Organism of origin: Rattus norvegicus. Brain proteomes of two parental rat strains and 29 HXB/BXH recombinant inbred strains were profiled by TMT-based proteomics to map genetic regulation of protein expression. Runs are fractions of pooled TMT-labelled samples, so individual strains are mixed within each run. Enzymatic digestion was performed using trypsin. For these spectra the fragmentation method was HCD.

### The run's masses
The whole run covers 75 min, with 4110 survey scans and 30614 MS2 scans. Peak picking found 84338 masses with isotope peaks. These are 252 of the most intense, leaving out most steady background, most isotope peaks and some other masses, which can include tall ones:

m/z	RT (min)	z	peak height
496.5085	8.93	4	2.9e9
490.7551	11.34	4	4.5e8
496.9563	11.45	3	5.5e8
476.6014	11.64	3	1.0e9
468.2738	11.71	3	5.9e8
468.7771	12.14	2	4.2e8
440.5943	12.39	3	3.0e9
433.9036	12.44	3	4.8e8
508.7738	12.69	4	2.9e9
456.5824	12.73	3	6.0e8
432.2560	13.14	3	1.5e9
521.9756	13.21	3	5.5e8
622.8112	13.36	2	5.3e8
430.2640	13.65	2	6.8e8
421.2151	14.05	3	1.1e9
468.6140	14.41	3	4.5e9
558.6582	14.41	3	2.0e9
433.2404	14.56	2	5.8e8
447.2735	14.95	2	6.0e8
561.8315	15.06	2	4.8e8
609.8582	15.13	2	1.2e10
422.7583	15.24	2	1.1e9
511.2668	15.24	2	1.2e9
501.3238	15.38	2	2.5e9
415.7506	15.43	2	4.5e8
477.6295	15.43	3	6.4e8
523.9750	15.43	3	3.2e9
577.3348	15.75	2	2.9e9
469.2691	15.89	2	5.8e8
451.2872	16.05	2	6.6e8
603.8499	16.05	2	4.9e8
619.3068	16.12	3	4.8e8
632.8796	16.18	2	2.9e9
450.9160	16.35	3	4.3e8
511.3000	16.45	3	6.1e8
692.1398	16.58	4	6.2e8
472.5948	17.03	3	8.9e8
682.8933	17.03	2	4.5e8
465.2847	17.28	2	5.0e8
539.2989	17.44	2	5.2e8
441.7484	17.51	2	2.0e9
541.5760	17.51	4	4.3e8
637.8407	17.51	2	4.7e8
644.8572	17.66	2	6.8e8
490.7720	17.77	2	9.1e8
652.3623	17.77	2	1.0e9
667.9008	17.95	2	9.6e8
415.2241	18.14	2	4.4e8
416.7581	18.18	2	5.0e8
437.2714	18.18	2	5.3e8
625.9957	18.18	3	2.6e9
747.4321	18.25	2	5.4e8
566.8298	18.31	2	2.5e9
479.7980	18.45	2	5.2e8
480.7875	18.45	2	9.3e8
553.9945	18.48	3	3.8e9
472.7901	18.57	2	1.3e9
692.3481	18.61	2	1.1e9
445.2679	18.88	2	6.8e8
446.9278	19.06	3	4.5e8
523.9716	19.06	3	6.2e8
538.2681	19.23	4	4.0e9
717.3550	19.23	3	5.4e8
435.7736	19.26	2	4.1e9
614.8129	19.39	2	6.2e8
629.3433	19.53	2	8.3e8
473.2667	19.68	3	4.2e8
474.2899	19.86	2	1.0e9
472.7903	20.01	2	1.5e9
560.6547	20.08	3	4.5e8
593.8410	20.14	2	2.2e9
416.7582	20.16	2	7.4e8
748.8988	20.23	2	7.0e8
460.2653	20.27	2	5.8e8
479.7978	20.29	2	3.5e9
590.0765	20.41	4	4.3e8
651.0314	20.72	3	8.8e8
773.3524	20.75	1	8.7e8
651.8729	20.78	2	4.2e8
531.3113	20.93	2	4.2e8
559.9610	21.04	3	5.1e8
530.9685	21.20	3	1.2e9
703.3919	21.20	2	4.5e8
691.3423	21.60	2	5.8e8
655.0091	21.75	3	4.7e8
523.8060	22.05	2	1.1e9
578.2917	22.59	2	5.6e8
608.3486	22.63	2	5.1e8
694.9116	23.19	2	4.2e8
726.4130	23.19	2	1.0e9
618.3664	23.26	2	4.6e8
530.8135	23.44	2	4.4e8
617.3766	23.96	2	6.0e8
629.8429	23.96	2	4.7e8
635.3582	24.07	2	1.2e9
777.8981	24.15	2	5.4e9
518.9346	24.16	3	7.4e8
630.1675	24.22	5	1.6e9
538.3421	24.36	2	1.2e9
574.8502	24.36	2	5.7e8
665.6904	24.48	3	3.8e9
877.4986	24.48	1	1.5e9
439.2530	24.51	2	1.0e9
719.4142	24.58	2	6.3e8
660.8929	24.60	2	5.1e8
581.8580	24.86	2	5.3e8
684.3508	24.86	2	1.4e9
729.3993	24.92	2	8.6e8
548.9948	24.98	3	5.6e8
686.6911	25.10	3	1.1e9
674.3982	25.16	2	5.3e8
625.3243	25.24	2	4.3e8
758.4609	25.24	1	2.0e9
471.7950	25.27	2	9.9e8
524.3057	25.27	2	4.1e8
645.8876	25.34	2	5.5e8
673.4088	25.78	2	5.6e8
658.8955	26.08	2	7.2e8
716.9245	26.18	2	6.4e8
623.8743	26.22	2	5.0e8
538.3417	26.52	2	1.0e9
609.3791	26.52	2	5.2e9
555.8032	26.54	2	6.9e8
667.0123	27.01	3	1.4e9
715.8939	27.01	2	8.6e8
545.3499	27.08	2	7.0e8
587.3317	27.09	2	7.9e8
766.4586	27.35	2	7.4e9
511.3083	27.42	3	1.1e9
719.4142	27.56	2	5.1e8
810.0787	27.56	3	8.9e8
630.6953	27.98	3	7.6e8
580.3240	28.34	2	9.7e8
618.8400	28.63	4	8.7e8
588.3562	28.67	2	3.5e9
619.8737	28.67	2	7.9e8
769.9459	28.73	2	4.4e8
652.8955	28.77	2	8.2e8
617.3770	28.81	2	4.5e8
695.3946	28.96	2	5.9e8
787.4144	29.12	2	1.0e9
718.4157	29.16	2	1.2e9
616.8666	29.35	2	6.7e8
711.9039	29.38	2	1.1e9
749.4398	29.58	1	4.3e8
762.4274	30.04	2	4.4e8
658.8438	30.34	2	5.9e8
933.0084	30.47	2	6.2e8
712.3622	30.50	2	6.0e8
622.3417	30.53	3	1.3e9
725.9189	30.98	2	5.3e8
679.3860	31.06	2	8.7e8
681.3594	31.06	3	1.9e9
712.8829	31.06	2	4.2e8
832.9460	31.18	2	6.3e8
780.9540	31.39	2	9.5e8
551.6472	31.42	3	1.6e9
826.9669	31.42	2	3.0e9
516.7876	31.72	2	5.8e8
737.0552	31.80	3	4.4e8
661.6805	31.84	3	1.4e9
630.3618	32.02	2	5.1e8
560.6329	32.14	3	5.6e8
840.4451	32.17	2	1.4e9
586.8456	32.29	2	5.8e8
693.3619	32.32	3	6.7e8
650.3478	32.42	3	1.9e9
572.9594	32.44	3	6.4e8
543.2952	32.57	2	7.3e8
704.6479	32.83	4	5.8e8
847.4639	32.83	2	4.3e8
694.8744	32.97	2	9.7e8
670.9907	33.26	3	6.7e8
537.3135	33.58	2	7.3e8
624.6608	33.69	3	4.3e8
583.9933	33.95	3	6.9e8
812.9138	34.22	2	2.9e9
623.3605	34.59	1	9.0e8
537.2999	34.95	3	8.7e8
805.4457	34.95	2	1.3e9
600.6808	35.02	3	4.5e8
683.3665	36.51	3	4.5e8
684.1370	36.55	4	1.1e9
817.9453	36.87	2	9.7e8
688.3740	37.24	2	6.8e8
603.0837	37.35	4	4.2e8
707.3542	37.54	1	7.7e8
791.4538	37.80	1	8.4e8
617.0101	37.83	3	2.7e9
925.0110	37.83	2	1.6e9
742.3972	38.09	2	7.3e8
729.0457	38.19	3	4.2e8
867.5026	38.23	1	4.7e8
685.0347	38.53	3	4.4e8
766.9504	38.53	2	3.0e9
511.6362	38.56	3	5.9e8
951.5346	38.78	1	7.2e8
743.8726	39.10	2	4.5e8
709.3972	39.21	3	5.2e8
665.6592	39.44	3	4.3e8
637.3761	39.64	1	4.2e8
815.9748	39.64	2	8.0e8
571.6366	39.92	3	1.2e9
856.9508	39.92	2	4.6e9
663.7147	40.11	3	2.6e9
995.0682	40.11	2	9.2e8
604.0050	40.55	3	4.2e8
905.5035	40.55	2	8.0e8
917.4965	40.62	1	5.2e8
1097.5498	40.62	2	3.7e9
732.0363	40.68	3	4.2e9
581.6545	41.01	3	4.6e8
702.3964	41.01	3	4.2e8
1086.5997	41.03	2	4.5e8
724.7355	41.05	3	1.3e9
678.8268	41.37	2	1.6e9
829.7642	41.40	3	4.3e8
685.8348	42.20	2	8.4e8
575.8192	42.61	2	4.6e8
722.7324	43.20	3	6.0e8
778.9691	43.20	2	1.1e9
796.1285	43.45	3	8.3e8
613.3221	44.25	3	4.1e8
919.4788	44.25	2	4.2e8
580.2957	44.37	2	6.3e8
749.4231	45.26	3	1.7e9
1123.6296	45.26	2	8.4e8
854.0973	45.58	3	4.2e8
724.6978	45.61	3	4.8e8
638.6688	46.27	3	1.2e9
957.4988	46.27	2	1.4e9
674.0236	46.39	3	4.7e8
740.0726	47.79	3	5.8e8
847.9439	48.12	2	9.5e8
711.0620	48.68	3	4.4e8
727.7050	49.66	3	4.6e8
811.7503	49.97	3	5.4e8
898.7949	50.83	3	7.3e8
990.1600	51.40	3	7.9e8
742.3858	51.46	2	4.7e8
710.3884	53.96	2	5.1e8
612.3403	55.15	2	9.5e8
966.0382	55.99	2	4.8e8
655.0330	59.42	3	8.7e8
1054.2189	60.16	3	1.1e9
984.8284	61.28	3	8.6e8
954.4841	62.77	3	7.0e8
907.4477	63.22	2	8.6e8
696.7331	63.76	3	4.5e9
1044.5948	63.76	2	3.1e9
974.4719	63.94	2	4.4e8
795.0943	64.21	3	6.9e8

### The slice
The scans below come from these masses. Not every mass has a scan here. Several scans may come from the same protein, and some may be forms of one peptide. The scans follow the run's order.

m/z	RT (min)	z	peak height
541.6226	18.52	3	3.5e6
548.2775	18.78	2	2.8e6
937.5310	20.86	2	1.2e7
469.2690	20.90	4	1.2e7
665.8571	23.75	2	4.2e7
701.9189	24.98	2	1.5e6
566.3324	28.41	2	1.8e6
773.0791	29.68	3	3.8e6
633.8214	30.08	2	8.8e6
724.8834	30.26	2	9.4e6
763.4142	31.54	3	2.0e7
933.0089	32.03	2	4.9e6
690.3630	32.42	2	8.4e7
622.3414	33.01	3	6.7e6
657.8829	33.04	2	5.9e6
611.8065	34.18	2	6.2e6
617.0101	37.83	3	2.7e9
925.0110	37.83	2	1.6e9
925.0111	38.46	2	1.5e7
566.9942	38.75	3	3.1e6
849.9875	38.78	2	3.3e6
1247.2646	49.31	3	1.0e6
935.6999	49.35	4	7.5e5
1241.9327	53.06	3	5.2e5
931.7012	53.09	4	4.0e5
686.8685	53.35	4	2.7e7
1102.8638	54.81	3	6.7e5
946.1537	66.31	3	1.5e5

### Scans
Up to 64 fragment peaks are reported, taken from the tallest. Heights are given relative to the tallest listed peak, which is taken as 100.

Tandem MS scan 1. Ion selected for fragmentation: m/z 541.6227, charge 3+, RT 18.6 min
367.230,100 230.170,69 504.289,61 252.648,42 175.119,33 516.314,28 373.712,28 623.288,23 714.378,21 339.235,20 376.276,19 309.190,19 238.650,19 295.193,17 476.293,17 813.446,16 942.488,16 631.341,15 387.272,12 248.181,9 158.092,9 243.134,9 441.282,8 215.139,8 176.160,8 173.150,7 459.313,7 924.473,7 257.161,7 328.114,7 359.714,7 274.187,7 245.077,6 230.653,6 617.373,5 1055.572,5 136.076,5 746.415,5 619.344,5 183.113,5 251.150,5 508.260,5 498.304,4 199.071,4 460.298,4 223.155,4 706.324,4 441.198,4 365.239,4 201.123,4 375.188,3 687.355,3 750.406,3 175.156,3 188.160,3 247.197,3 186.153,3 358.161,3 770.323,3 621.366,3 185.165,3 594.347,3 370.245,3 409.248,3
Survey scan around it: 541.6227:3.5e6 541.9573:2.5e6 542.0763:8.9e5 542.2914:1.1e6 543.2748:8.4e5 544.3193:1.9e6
Ions assigned:
175.119 → y1
274.187 → y2
387.272 → y3
516.314 → y4
631.341 → y5
367.230 → b1
504.289 → b2
252.648 → b2++
617.373 → b3
309.190 → b3++
746.415 → b4
373.712 → b4++
158.092 → y1-NH3
257.161 → y2-NH3
370.245 → y3-NH3
498.304 → y4-H2O
714.378 → y6-CH4SO
813.446 → y7-CH4SO
942.488 → y8-CH4SO
1055.572 → y9-CH4SO
339.235 → a1
476.293 → a2
215.139 → internal LE-CO
223.155 → internal HL-CO
243.134 → internal LE
245.077 → internal DE
251.150 → internal HL
358.161 → internal DEL
230.170 → cleaved tag
Best candidate: [+229.1629]-HHLEVM[+15.9949]DELVR
Probability: 0.99
Source protein: Beta-glucuronidase (Gusb, P06760)

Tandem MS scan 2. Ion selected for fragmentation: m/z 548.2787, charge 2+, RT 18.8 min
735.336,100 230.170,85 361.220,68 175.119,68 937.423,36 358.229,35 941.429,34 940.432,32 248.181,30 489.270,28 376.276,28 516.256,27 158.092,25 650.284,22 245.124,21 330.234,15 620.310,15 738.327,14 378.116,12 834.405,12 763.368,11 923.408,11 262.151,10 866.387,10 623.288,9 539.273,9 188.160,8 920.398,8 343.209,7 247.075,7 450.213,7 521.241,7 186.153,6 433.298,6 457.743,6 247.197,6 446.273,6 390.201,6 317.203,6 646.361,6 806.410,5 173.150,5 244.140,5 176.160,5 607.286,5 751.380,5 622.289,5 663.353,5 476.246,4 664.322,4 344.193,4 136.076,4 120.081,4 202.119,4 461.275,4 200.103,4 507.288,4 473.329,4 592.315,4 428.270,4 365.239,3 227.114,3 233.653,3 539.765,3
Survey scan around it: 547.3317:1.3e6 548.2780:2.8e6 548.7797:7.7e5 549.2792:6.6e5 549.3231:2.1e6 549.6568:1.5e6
Ions assigned:
175.119 → y1
262.151 → y2
361.220 → y3
476.246 → y4
607.286 → y5
738.327 → y6
358.229 → b1
489.270 → b2
620.310 → b3
735.336 → b4
834.405 → b5
158.092 → y1-NH3
244.140 → y2-H2O
245.124 → y2-NH3
343.209 → y3-H2O
344.193 → y3-NH3
330.234 → a1
461.275 → a2
592.315 → a3
806.410 → a5
539.273 → precursor-H2O++
539.765 → precursor-NH3++
247.075 → internal MD
378.116 → internal MMD
230.170 → cleaved tag
Best candidate: [+229.1629]-QMMDVSR
Probability: 0.99
Source protein: MIA SH3 domain ER export factor 3 (Mia3, A0ABK0LMS4)

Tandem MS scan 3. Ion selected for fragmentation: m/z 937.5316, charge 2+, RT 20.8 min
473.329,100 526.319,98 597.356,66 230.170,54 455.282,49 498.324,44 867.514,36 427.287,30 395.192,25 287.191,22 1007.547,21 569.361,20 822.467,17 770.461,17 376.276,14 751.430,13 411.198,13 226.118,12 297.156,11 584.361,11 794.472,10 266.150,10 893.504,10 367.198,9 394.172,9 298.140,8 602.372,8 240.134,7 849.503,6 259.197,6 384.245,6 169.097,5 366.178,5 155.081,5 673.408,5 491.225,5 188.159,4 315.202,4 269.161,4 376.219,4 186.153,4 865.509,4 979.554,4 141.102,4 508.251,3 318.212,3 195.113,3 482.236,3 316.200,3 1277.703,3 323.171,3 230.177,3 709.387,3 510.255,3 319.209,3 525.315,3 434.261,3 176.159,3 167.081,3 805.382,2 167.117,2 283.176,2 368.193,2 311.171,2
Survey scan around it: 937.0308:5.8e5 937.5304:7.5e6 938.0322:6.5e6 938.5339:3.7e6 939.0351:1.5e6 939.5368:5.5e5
Ions assigned:
376.276 → y1
473.329 → y2
602.372 → y3
673.408 → y4
770.461 → y5
867.514 → y6
1277.703 → y11
287.191 → b1
384.245 → b2
455.282 → b3
526.319 → b4
597.356 → b5
751.430 → b7
822.467 → b8
893.504 → b9
1007.547 → b10
584.361 → y3-H2O
849.503 → y6-H2O
259.197 → a1
427.287 → a3
498.324 → a4
569.361 → a5
794.472 → a8
865.509 → a9
979.554 → a10
141.102 → internal PA-CO
155.081 → internal PG
167.117 → internal PP-CO
169.097 → internal PA
195.113 → internal PP
226.118 → internal APG
240.134 → internal PAA
266.150 → internal PPA
297.156 → internal AAPG
298.140 → internal PAE
311.171 → internal PAAA
395.192 → internal PPAE
411.198 → internal PGAAN
508.251 → internal PGAANP
230.170 → cleaved tag
Best candidate: [+229.1629]-GPAAAPGAANPPAEPK[+229.1629]
Probability: 0.99
Source protein: Ubiquilin 2 (Ubqln2, D4AA63)

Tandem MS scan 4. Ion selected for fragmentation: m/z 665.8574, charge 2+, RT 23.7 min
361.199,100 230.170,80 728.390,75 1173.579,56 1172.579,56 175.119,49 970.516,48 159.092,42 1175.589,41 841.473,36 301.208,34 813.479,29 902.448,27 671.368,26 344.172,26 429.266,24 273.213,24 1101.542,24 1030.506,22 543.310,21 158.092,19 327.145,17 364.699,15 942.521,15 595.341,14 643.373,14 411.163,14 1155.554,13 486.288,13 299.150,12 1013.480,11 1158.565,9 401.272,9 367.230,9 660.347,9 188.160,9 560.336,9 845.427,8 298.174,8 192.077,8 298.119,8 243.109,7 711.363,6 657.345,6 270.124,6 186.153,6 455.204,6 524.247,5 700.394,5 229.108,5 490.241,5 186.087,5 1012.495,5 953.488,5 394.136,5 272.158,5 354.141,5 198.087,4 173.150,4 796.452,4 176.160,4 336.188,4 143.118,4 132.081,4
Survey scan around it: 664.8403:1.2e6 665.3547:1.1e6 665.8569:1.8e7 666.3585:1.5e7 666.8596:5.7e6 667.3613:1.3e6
Ions assigned:
175.119 → y1
361.199 → y2
490.241 → y3
660.347 → y5
845.427 → y7
902.448 → y8
1030.506 → y9
301.208 → b1
429.266 → b2
486.288 → b3
543.310 → b4
671.368 → b5
728.390 → b6
841.473 → b7
970.516 → b8
158.092 → y1-NH3
344.172 → y2-NH3
1012.495 → y9-H2O
1013.480 → y9-NH3
711.363 → b6-NH3
953.488 → b8-NH3
273.213 → a1
401.272 → a2
643.373 → a5
700.394 → a6
813.479 → a7
942.521 → a8
657.345 → precursor-NH3++
186.087 → internal QG
243.109 → internal QGG
159.092 → imm(W)
230.170 → cleaved tag
Best candidate: [+229.1629]-AQGGQGLEWR
Probability: 0.99
Source protein: Cysteine sulfinic acid decarboxylase (Csad, Q64611)

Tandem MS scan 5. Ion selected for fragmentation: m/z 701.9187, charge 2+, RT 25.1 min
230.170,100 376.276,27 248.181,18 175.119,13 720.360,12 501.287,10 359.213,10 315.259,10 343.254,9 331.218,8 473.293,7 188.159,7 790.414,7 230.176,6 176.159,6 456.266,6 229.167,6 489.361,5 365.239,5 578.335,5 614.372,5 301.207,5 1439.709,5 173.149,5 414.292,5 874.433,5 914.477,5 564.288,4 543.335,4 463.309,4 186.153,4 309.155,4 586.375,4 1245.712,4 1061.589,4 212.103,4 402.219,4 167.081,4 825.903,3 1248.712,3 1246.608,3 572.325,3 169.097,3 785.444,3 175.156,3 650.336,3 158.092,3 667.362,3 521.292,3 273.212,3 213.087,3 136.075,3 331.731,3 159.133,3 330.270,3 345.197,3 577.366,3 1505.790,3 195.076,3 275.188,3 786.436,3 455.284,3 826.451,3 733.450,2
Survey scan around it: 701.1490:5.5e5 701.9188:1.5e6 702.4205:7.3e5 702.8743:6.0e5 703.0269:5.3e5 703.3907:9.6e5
Ions assigned:
376.276 → y1
489.361 → y2
343.254 → b1
414.292 → b2
543.335 → b3
785.444 → b5
914.477 → b6
315.259 → a1
230.170 → cleaved tag
Best candidate: [+229.1629]-IAEQNELK[+229.1629]
Probability: 0.80
Source protein: Structural maintenance of chromosomes flexible hinge domain containing 1 (Smchd1, A0A8I6GAU4), if the peptide is right

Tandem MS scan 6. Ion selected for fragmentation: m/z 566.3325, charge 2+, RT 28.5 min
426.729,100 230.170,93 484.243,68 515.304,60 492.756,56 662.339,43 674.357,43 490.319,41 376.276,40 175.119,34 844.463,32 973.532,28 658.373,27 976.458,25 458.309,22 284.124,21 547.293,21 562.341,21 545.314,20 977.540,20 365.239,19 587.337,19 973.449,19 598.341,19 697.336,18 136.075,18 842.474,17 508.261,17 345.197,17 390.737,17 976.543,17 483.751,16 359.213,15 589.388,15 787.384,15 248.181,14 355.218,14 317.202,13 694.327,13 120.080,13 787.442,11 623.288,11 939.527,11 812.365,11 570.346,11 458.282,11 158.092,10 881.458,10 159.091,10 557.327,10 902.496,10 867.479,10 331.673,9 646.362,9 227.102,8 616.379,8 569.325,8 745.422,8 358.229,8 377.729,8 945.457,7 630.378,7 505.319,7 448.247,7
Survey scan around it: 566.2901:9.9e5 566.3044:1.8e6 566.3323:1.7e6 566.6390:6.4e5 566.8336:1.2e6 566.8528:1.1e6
Ions assigned:
175.119 → y1
458.309 → y4
317.202 → b1
545.314 → b3
674.357 → b4
787.442 → b5
844.463 → b6
158.092 → y1-NH3
646.362 → a4
557.327 → precursor-H2O++
230.170 → cleaved tag
Best candidate: [+229.1629]-SVEELGIR
Probability: 0.99
Source protein: Sestrin 1 (Sesn1, A0A0G2K4P1)

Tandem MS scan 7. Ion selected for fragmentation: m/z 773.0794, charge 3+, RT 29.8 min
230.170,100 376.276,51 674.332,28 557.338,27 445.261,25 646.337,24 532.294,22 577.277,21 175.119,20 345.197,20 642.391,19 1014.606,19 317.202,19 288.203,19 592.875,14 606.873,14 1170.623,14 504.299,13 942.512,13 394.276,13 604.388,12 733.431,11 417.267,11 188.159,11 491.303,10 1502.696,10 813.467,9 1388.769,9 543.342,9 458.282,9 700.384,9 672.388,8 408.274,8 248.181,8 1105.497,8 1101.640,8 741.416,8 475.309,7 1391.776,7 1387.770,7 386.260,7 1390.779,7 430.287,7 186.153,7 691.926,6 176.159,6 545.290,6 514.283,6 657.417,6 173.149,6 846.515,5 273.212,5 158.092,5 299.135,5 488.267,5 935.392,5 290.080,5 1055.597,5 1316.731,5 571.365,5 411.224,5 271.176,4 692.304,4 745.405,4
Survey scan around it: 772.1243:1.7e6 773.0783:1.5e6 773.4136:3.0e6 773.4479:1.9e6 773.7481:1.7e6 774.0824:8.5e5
Ions assigned:
175.119 → y1
288.203 → y2
577.277 → y4
692.304 → y5
935.392 → y7
1105.497 → y9
1502.696 → y13
345.197 → b1
458.282 → b2
408.274 → b3++
557.338 → b6++
606.873 → b7++
642.391 → b8++
691.926 → b9++
813.467 → b11++
158.092 → y1-NH3
271.176 → y2-NH3
317.202 → a1
430.287 → a2
299.135 → internal PSN
230.170 → cleaved tag
Best candidate: [+229.1629]-DLK[+229.1629]PSNVAVNEDC[+57.0215]ELR
Probability: 0.99
Source protein: mitogen-activated protein kinase (Mapk11, A0A0G2KB06)

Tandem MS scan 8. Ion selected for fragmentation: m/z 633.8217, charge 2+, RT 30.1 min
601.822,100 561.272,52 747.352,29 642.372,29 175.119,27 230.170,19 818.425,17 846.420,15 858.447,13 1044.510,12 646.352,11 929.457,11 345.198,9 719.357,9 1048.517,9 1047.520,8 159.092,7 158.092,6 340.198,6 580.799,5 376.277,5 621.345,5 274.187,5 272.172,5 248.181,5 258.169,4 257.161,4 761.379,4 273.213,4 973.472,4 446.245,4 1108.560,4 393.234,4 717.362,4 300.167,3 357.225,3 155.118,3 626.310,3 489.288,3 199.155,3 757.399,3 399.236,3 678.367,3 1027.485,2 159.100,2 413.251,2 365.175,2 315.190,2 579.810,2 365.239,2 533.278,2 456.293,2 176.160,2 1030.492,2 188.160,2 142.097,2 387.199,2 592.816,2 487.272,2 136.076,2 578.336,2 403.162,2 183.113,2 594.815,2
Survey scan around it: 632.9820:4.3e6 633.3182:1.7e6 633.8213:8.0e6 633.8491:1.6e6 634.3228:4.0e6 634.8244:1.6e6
Ions assigned:
175.119 → y1
274.187 → y2
345.198 → b1
446.245 → b2
561.272 → b3
747.352 → b4
846.420 → b5
158.092 → y1-NH3
257.161 → y2-NH3
357.225 → y3-CH4SO
456.293 → y4-CH4SO
642.372 → y5-CH4SO
757.399 → y6-CH4SO
858.447 → y7-CH4SO
929.457 → b6-CH4SO
533.278 → a3
719.357 → a4
818.425 → a5
601.822 → precursor-CH4SO++
403.162 → internal TDW
159.092 → imm(W)
230.170 → cleaved tag
Best candidate: [+229.1629]-DTDWVM[+15.9949]VR
Probability: 0.99
Source protein: Phosphatidylinositol 4-kinase type 2-alpha (Pi4k2a, Q99M64)

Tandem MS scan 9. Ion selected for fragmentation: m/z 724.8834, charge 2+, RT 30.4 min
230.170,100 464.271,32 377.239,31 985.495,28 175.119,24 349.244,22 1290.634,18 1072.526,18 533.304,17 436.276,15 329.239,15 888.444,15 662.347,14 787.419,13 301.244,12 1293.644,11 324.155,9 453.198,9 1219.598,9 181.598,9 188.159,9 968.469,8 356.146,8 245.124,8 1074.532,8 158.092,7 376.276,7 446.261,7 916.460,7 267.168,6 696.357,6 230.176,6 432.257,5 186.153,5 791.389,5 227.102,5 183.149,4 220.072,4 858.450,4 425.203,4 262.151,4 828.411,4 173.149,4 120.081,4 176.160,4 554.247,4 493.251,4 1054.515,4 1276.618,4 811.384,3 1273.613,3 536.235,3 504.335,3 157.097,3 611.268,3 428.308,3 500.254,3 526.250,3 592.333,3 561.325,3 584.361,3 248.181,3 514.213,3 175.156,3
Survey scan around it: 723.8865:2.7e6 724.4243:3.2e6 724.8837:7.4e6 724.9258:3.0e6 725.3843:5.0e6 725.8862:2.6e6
Ions assigned:
175.119 → y1
262.151 → y2
432.257 → y4
533.304 → y5
662.347 → y6
791.389 → y7
888.444 → y8
985.495 → y9
493.251 → y9++
1072.526 → y10
377.239 → b1
464.271 → b2
561.325 → b3
787.419 → b5
916.460 → b6
1074.532 → b8
158.092 → y1-NH3
245.124 → y2-NH3
968.469 → y9-NH3
1054.515 → y10-H2O
446.261 → b2-H2O
349.244 → a1
436.276 → a2
227.102 → internal PE
324.155 → internal PPE
356.146 → internal PEE
453.198 → internal PPEE
514.213 → internal PEETG
554.247 → internal PPEET
611.268 → internal PPEETG
120.081 → imm(F)
230.170 → cleaved tag
Best candidate: [+229.1629]-FSPPEETGLSR
Probability: 0.99
Source protein: MIA SH3 domain ER export factor 3 (Mia3, A0ABK0LMS4)

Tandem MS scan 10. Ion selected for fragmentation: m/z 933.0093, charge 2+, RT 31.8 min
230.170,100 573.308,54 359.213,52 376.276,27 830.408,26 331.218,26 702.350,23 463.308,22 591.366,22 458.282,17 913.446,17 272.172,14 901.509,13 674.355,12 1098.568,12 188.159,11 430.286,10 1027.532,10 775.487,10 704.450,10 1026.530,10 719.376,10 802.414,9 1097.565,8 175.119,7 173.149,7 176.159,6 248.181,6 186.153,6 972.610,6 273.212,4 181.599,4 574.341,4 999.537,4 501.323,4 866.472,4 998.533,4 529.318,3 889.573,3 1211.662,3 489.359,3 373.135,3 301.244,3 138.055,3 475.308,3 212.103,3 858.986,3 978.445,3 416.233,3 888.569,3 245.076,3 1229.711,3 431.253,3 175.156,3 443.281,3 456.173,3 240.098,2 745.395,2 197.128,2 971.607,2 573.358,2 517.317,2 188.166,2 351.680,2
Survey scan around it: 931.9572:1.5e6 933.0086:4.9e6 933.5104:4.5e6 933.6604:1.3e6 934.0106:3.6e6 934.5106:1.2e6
Ions assigned:
376.276 → y1
463.308 → y2
591.366 → y3
704.450 → y4
775.487 → y5
888.569 → y6
359.213 → b1
458.282 → b2
573.308 → b3
702.350 → b4
830.408 → b5
573.358 → y3-H2O
574.341 → y3-NH3
971.607 → y7-CH4SO
745.395 → y11-NH3++
913.446 → b6-CH4SO
1026.530 → b7-CH4SO
1097.565 → b8-CH4SO
331.218 → a1
430.286 → a2
674.355 → a4
802.414 → a5
245.076 → internal DE
373.135 → internal DEQ
230.170 → cleaved tag
1027.532 → b7-CH4SO M+1
Best candidate: [+229.1629]-EVDEQM[+15.9949]LAIQSK[+229.1629]
Probability: 0.99
Source protein: Tubulin beta-3 chain (Tubb3, Q4QRB4)

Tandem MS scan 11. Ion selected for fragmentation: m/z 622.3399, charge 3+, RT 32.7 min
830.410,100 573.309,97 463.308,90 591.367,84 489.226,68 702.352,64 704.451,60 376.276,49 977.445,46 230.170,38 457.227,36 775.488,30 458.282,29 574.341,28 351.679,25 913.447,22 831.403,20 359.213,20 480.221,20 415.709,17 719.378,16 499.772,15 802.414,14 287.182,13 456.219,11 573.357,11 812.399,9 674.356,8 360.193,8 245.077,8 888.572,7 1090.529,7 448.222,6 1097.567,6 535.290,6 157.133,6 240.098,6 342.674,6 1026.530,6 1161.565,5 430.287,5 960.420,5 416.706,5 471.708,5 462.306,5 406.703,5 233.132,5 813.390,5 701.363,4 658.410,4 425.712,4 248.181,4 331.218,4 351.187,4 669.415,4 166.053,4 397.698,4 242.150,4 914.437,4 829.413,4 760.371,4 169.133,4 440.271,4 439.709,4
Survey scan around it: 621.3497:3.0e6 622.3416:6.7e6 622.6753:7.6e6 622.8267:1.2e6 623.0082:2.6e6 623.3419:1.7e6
The same neutral mass as scan 10, in a different charge state. The peaks in common include scan 10's b4, b5, y1, y2, y3, y4, y5 and y6.
Ions assigned:
376.276 → y1
463.308 → y2
591.367 → y3
704.451 → y4
775.488 → y5
888.572 → y6
359.213 → b1
458.282 → b2
573.309 → b3
702.352 → b4
830.410 → b5
977.445 → b6
1090.529 → b7
1161.565 → b8
573.357 → y3-H2O
574.341 → y3-NH3
287.182 → y3-H2O++
440.271 → b2-H2O
812.399 → b5-H2O
813.390 → b5-NH3
913.447 → b6-CH4SO
960.420 → b6-NH3
1026.530 → b7-CH4SO
1097.567 → b8-CH4SO
331.218 → a1
430.287 → a2
674.356 → a4
802.414 → a5
242.150 → internal IQ
245.077 → internal DE
230.170 → cleaved tag
Best candidate: [+229.1629]-EVDEQM[+15.9949]LAIQSK[+229.1629]
Probability: 0.99
Source protein: Tubulin beta-3 chain (Tubb3, Q4QRB4)

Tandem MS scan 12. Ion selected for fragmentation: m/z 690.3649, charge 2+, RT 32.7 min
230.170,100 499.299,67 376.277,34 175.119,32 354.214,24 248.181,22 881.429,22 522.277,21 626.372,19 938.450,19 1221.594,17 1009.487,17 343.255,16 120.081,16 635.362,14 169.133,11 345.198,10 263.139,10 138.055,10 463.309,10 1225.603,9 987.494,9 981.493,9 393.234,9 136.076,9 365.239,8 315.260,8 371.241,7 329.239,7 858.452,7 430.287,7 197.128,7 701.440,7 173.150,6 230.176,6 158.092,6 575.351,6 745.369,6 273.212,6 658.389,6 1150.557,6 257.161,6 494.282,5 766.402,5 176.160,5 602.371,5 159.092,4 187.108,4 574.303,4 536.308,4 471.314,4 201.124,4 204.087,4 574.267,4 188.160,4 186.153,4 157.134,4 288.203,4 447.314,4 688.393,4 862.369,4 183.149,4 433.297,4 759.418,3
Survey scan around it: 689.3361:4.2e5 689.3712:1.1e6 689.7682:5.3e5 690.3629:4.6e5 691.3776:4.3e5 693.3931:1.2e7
Ions assigned:
175.119 → y1
371.241 → y3
499.299 → y5
745.369 → y7
858.452 → y8
987.494 → y9
393.234 → b1
522.277 → b2
635.362 → b3
766.402 → b4
881.429 → b5
938.450 → b6
1009.487 → b7
158.092 → y1-NH3
257.161 → y2-NH3
354.214 → y3-NH3
365.239 → a1
494.282 → a2
981.493 → a7
136.076 → imm(Y)
230.170 → cleaved tag
Best candidate: [+229.1629]-YEIMDGAPVR
Probability: 0.99
Source protein: Similar to Vacuolar protein sorting 26 homolog (VPS26 protein homolog), isoform CRA_a (Vps26b, M0R4K2)

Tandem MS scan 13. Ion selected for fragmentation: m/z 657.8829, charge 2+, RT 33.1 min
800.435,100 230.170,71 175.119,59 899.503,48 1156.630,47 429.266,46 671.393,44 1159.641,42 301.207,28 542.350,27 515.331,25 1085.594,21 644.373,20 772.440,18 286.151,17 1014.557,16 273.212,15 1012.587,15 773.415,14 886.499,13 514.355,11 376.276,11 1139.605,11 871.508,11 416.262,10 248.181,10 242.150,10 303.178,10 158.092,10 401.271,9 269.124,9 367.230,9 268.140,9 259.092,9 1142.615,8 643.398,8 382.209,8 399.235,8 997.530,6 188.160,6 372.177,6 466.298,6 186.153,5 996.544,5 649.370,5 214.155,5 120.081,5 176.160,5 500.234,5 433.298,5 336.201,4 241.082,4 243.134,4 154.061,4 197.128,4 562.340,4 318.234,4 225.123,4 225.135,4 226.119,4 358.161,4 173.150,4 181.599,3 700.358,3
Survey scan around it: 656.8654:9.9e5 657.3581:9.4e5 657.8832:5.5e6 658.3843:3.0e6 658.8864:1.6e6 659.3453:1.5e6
Ions assigned:
175.119 → y1
303.178 → y2
416.262 → y3
515.331 → y4
644.373 → y5
773.415 → y6
886.499 → y7
1014.557 → y8
301.207 → b1
429.266 → b2
542.350 → b3
671.393 → b4
800.435 → b5
899.503 → b6
1012.587 → b7
158.092 → y1-NH3
286.151 → y2-NH3
399.235 → y3-NH3
996.544 → y8-H2O
997.530 → y8-NH3
273.212 → a1
401.271 → a2
514.355 → a3
643.398 → a4
772.440 → a5
871.508 → a6
649.370 → precursor-NH3++
214.155 → internal QI-CO
225.123 → internal IE-H2O
241.082 → internal EE-H2O
242.150 → internal QI
243.134 → internal IE
259.092 → internal EE
358.161 → internal EEV
372.177 → internal IEE
500.234 → internal QIEE
230.170 → cleaved tag
Best candidate: [+229.1629]-AQIEEVLQR
Probability: 0.99
Source protein: Utrophin (Utrn, G3V7L1)

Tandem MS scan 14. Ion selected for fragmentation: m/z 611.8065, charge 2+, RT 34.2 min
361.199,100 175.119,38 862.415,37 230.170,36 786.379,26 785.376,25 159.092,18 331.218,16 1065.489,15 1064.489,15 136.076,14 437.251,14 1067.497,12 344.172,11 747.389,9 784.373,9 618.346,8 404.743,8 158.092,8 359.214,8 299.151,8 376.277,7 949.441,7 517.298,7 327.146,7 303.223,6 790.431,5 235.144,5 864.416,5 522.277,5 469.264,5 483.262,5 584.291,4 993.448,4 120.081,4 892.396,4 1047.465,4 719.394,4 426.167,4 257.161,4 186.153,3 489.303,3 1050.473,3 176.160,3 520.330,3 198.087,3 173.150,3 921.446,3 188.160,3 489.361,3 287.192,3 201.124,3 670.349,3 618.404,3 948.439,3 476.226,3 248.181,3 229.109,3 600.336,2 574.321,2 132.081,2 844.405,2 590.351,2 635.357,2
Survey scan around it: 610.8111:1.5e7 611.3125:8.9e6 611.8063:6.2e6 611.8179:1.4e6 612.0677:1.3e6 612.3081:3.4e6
Ions assigned:
175.119 → y1
361.199 → y2
476.226 → y3
892.396 → y6
331.218 → b1
517.298 → b2
618.346 → b3
747.389 → b4
862.415 → b5
158.092 → y1-NH3
344.172 → y2-NH3
600.336 → b3-H2O
844.405 → b5-H2O
303.223 → a1
489.303 → a2
590.351 → a3
719.394 → a4
159.092 → imm(W)
230.170 → cleaved tag
Best candidate: [+229.1629]-TWTEDWR
Probability: 0.99
Source protein: Utrophin (Utrn, G3V7L1)

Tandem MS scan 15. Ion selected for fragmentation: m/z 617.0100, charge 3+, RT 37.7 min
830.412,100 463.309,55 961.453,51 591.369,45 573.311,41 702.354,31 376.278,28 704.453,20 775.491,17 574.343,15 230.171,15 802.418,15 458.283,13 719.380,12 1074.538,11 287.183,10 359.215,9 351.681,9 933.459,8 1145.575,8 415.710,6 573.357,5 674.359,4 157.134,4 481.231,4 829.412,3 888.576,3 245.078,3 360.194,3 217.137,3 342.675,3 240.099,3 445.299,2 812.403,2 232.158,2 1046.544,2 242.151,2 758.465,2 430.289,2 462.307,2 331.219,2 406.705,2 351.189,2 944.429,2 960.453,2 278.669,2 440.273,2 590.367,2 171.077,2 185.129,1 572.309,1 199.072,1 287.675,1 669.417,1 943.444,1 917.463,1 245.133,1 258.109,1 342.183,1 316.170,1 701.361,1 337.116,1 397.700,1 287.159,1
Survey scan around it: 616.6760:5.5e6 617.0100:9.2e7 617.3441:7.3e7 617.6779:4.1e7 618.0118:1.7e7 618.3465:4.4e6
Compared with scan 11, the neutral mass is about 15.99 Da lighter. Shared peaks include that scan's b4, b5, y1, y2, y3, y4, y5 and y6. Shifted by that mass: scan 11's b6 to 961.453, b7 to 1074.538, b8 to 1145.575.
Ions assigned:
376.278 → y1
463.309 → y2
232.158 → y2++
591.369 → y3
704.453 → y4
775.491 → y5
888.576 → y6
574.343 → y8++
359.215 → b1
458.283 → b2
573.311 → b3
702.354 → b4
830.412 → b5
961.453 → b6
1074.538 → b7
1145.575 → b8
445.299 → y2-H2O
573.357 → y3-H2O
287.183 → y3-H2O++
287.675 → y3-NH3++
758.465 → y5-NH3
440.273 → b2-H2O
812.403 → b5-H2O
943.444 → b6-H2O
944.429 → b6-NH3
331.219 → a1
430.289 → a2
674.359 → a4
802.418 → a5
933.459 → a6
1046.544 → a7
157.134 → internal LA-CO
185.129 → internal LA
217.137 → internal ML-CO
240.099 → internal EQ-H2O
242.151 → internal IQ
245.078 → internal DE
245.133 → internal ML
258.109 → internal EQ
316.170 → internal MLA
230.171 → cleaved tag
Best candidate: [+229.1629]-EVDEQMLAIQSK[+229.1629]
Probability: 0.99
Source protein: Tubulin beta-3 chain (Tubb3, Q4QRB4)

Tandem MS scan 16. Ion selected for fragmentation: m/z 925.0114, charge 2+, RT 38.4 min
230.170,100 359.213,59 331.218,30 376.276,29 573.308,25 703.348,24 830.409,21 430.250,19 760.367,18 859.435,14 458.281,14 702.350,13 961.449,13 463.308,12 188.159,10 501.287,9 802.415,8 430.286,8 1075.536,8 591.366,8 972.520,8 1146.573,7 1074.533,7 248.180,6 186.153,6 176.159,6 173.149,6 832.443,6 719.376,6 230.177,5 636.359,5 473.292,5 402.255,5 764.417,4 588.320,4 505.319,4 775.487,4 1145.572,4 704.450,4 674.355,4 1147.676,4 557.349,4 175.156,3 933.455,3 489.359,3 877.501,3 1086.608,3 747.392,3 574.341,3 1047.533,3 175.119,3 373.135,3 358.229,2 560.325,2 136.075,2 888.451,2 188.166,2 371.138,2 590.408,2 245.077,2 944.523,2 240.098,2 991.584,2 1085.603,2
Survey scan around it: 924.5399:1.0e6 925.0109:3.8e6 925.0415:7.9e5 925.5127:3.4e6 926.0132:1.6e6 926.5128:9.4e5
Same neutral mass as scan 15, in a different charge state. Shared peaks include that scan's b7, b8, y1, y2, y3, y4, y5 and y8++.
Ions assigned:
376.276 → y1
463.308 → y2
591.366 → y3
704.450 → y4
775.487 → y5
1147.676 → y8
574.341 → y8++
359.213 → b1
458.281 → b2
573.308 → b3
702.350 → b4
830.409 → b5
961.449 → b6
1074.533 → b7
1145.572 → b8
331.218 → a1
430.286 → a2
674.355 → a4
802.415 → a5
933.455 → a6
245.077 → internal DE
373.135 → internal DEQ
230.170 → cleaved tag
1075.536 → b7 M+1
Best candidate: [+229.1629]-EVDEQMLAIQSK[+229.1629]
Probability: 0.99
Source protein: Tubulin beta-3 chain (Tubb3, Q4QRB4)

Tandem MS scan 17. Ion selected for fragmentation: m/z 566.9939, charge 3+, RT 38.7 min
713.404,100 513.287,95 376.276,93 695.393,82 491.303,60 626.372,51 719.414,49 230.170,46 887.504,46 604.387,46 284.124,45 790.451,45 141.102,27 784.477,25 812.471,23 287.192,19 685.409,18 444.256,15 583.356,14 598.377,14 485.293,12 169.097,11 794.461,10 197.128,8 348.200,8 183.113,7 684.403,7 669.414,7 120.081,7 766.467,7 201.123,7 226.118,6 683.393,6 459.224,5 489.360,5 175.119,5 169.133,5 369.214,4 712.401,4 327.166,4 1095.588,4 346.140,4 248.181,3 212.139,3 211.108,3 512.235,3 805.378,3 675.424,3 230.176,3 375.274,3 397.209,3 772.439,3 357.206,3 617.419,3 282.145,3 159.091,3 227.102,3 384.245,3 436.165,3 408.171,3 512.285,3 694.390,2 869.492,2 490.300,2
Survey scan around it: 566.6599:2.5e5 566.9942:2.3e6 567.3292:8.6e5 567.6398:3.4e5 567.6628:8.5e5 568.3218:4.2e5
Ions assigned:
376.276 → y1
491.303 → y2
604.387 → y3
719.414 → y4
790.451 → y5
887.504 → y6
444.256 → y6++
287.192 → b1
384.245 → b2
513.287 → b3
626.372 → b4
713.404 → b5
812.471 → b6
1095.588 → b9
772.439 → y5-H2O
869.492 → y6-H2O
695.393 → b5-H2O
794.461 → b6-H2O
485.293 → a3
598.377 → a4
685.409 → a5
784.477 → a6
141.102 → internal PA-CO
169.097 → internal PA
169.133 → internal VP-CO
183.113 → internal IS-H2O
197.128 → internal VP
201.123 → internal IS
227.102 → internal PE
284.124 → internal PAD
397.209 → internal PADL
512.235 → internal PADLD
230.170 → cleaved tag
Best candidate: [+229.1629]-GPEISVPADLDK[+229.1629]
Probability: 0.99
Source protein: Utrophin (Utrn, G3V7L1)

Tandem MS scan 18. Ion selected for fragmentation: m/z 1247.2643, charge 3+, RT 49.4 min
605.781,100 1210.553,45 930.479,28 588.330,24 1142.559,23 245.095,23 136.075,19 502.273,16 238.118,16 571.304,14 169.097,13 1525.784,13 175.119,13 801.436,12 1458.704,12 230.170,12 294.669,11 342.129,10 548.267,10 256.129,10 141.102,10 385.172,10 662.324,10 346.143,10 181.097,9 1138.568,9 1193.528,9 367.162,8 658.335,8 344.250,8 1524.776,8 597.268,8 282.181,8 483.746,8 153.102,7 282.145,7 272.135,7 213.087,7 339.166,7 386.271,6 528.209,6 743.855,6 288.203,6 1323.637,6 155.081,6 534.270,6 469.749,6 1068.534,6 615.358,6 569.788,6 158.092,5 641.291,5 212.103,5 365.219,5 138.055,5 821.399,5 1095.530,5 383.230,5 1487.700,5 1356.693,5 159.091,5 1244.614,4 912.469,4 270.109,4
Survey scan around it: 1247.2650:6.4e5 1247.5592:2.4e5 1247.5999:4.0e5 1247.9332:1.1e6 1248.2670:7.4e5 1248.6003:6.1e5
Ions assigned:
175.119 → y1
502.273 → y5
615.358 → y6
801.436 → y7
930.479 → y8
1142.559 → y10
1356.693 → y12
1524.776 → y14
386.271 → b1
588.330 → b3
294.669 → b3++
483.746 → b6++
1095.530 → b7
548.267 → b7++
1210.553 → b8
605.781 → b8++
1323.637 → b9
662.324 → b9++
743.855 → b10++
158.092 → y1-NH3
272.135 → y2-NH3
912.469 → y8-H2O
571.304 → b3-NH3
658.335 → b4-NH3
821.399 → b5-NH3
1193.528 → b8-NH3
597.268 → b8-NH3++
141.102 → internal PA-CO
155.081 → internal PG
169.097 → internal PA
213.087 → internal PD
238.118 → internal TPG-H2O
245.095 → internal PM[+15.9949]
256.129 → internal TPG
282.181 → internal PAL
342.129 → internal PDE
346.143 → internal PM[+15.9949]T
383.230 → internal PALT
385.172 → internal PGTE
528.209 → internal PDEW
641.291 → internal PDEWL
136.075 → imm(Y)
159.091 → imm(W)
230.170 → cleaved tag
1525.784 → y14 M+1
Best candidate: [+229.1629]-RSDSYQEDIYPM[+15.9949]TPGTEPALTPDEWLGGVNR
Probability: 0.99
Source protein: Coronin (Coro2b, F1LMV9)

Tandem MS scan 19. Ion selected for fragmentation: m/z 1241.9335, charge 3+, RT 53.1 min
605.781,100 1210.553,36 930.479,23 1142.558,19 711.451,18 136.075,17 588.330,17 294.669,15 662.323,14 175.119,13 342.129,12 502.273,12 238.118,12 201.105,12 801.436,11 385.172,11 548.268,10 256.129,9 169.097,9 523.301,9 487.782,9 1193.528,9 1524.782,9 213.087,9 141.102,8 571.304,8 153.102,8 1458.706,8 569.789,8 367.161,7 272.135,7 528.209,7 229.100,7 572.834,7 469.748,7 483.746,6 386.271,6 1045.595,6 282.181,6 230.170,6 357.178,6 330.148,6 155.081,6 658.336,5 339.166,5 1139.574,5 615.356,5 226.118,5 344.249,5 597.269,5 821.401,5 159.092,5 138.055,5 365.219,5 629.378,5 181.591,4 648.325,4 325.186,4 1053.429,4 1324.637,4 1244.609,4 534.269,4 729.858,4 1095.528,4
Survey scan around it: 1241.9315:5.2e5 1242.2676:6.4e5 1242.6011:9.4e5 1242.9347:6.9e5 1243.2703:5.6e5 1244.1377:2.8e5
Against scan 18, this peptide measures about 15.99 Da lighter. The peaks in common include scan 18's b9++, y1, y5, y6, y7, y8, y10 and y14.
Ions assigned:
175.119 → y1
502.273 → y5
615.356 → y6
801.436 → y7
930.479 → y8
1142.558 → y10
1524.782 → y14
386.271 → b1
588.330 → b3
294.669 → b3++
483.746 → b6++
1095.528 → b7
548.268 → b7++
1210.553 → b8
605.781 → b8++
662.323 → b9++
272.135 → y2-NH3
571.304 → b3-NH3
658.336 → b4-NH3
821.401 → b5-NH3
1193.528 → b8-NH3
597.269 → b8-NH3++
141.102 → internal PA-CO
155.081 → internal PG
169.097 → internal PA
201.105 → internal PM-CO
213.087 → internal PD
229.100 → internal PM
238.118 → internal TPG-H2O
256.129 → internal TPG
282.181 → internal PAL
330.148 → internal PMT
342.129 → internal PDE
357.178 → internal TPGT
385.172 → internal PGTE
528.209 → internal PDEW
136.075 → imm(Y)
159.092 → imm(W)
230.170 → cleaved tag
Best candidate: [+229.1629]-RSDSYQEDIYPMTPGTEPALTPDEWLGGVNR
Probability: 0.90
Source protein: Coronin (Coro2b, F1LMV9)

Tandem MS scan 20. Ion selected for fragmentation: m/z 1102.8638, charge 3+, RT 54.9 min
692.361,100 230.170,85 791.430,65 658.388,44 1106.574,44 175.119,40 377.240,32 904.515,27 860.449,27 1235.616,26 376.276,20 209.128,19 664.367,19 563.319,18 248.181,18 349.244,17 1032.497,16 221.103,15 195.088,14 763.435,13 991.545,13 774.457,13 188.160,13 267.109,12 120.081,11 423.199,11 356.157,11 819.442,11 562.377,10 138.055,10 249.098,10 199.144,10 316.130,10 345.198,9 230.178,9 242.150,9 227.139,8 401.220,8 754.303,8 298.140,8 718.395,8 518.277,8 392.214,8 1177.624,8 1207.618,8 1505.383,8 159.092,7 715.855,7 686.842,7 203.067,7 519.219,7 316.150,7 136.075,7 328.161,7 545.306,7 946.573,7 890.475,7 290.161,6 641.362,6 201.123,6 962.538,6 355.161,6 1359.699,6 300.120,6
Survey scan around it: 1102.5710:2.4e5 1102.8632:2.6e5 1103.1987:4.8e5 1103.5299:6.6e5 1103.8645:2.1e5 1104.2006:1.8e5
Ions assigned:
175.119 → y1
209.128 → y3++
545.306 → y4
658.388 → y5
860.449 → y7
1032.497 → y9
377.240 → b1
563.319 → b2
692.361 → b3
791.430 → b4
904.515 → b5
991.545 → b6
1106.574 → b7
1235.616 → b8
686.842 → b9++
641.362 → y5-NH3
349.244 → a1
664.367 → a3
763.435 → a4
1207.618 → a8
195.088 → internal HG
201.123 → internal IS
203.067 → internal SD
242.150 → internal LQ
249.098 → internal EH-H2O
267.109 → internal EH
298.140 → internal ISD-H2O
300.120 → internal DPS
316.130 → internal WE
316.150 → internal ISD
356.157 → internal PSGN
423.199 → internal HGID
519.219 → internal PSGNY
120.081 → imm(F)
136.075 → imm(Y)
159.092 → imm(W)
230.170 → cleaved tag
Best candidate: [+229.1629]-FWEVISDEHGIDPSGNYVGDSDLQLER
Probability: 0.99
Source protein: Tubulin beta-3 chain (Tubb3, Q4QRB4)

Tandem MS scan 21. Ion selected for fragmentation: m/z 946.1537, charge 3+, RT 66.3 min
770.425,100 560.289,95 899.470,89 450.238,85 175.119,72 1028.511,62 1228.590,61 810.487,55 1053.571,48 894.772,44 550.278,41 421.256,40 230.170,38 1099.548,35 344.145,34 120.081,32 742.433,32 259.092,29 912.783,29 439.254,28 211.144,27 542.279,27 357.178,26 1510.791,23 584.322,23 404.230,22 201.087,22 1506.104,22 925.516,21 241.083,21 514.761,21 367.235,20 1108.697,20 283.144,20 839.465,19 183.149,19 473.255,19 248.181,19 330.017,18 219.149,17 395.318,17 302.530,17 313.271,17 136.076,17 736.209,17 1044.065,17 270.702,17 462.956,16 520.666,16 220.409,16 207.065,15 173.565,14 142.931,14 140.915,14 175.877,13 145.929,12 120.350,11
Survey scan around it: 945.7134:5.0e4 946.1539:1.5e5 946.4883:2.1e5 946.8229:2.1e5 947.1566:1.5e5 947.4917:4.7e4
Ions assigned:
175.119 → y1
421.256 → y3
584.322 → y4
810.487 → y6
925.516 → y7
1053.571 → y8
473.255 → b2
560.289 → b3
770.425 → b5
899.470 → b6
1028.511 → b7
1099.548 → b8
1228.590 → b9
404.230 → y3-NH3
542.279 → b3-H2O
742.433 → a5
183.149 → internal PL-CO
201.087 → internal EA
211.144 → internal PL
241.083 → internal EE-H2O
259.092 → internal EE
344.145 → internal LDD
357.178 → internal DIQ
120.081 → imm(F)
136.076 → imm(Y)
230.170 → cleaved tag
Best candidate: [+229.1629]-ENSPLEEAEVLDDIQDLIYFVR
Probability: 0.99
Source protein: MIA SH3 domain ER export factor 3 (Mia3, A0ABK0LMS4)

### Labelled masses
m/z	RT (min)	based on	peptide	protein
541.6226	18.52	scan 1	[+229.1629]-HHLEVM[+15.9949]DELVR	Gusb
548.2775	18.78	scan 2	[+229.1629]-QMMDVSR	Mia3
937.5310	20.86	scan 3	[+229.1629]-GPAAAPGAANPPAEPK[+229.1629]	Ubqln2
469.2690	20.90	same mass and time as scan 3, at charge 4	[+229.1629]-GPAAAPGAANPPAEPK[+229.1629]	Ubqln2
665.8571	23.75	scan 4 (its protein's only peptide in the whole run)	[+229.1629]-AQGGQGLEWR	Csad (rests on one peptide)
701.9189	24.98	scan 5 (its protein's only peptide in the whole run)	[+229.1629]-IAEQNELK[+229.1629] (uncertain)	Smchd1, if the peptide is right (rests on one peptide)
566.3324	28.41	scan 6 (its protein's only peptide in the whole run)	[+229.1629]-SVEELGIR	Sesn1 (rests on one peptide)
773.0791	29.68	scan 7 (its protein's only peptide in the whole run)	[+229.1629]-DLK[+229.1629]PSNVAVNEDC[+57.0215]ELR	Mapk11 (rests on one peptide)
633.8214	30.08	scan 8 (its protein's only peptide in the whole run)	[+229.1629]-DTDWVM[+15.9949]VR	Pi4k2a (rests on one peptide)
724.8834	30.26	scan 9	[+229.1629]-FSPPEETGLSR	Mia3
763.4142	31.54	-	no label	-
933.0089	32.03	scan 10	[+229.1629]-EVDEQM[+15.9949]LAIQSK[+229.1629]	Tubb3
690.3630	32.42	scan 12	[+229.1629]-YEIMDGAPVR	Vps26b
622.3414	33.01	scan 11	[+229.1629]-EVDEQM[+15.9949]LAIQSK[+229.1629]	Tubb3
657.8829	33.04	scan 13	[+229.1629]-AQIEEVLQR	Utrn
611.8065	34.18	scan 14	[+229.1629]-TWTEDWR	Utrn
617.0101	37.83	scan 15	[+229.1629]-EVDEQMLAIQSK[+229.1629]	Tubb3
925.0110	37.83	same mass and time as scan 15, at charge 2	[+229.1629]-EVDEQMLAIQSK[+229.1629]	Tubb3
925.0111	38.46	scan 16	[+229.1629]-EVDEQMLAIQSK[+229.1629]	Tubb3
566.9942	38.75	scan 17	[+229.1629]-GPEISVPADLDK[+229.1629]	Utrn
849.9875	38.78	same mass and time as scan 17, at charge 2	[+229.1629]-GPEISVPADLDK[+229.1629]	Utrn
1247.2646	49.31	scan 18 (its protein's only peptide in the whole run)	[+229.1629]-RSDSYQEDIYPM[+15.9949]TPGTEPALTPDEWLGGVNR	Coro2b (rests on one peptide)
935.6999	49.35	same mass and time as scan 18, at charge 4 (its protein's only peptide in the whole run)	[+229.1629]-RSDSYQEDIYPM[+15.9949]TPGTEPALTPDEWLGGVNR	Coro2b (rests on one peptide)
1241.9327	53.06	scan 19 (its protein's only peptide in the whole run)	[+229.1629]-RSDSYQEDIYPMTPGTEPALTPDEWLGGVNR	Coro2b (rests on one peptide)
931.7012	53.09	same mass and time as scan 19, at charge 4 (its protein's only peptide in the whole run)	[+229.1629]-RSDSYQEDIYPMTPGTEPALTPDEWLGGVNR	Coro2b (rests on one peptide)
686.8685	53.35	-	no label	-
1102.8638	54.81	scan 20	[+229.1629]-FWEVISDEHGIDPSGNYVGDSDLQLER	Tubb3
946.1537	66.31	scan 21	[+229.1629]-ENSPLEEAEVLDDIQDLIYFVR	Mia3

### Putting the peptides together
- Scans 2, 9 and 21: 3 peptides of MIA SH3 domain ER export factor 3 (Mia3, A0ABK0LMS4). These scans cover residues 613-623, 996-1017 and 1519-1525 of its 1968 residues.
- Scans 10, 11, 15, 16 and 20: 2 peptides of Tubulin beta-3 chain (Tubb3, Q4QRB4). These scans cover residues 20-46 and 325-336 of its 450 residues.
- Scans 13, 14 and 17: 3 peptides of Utrophin (Utrn, G3V7L1). These scans cover residues 1638-1644, 1799-1807 and 2209-2220 of its 3419 residues.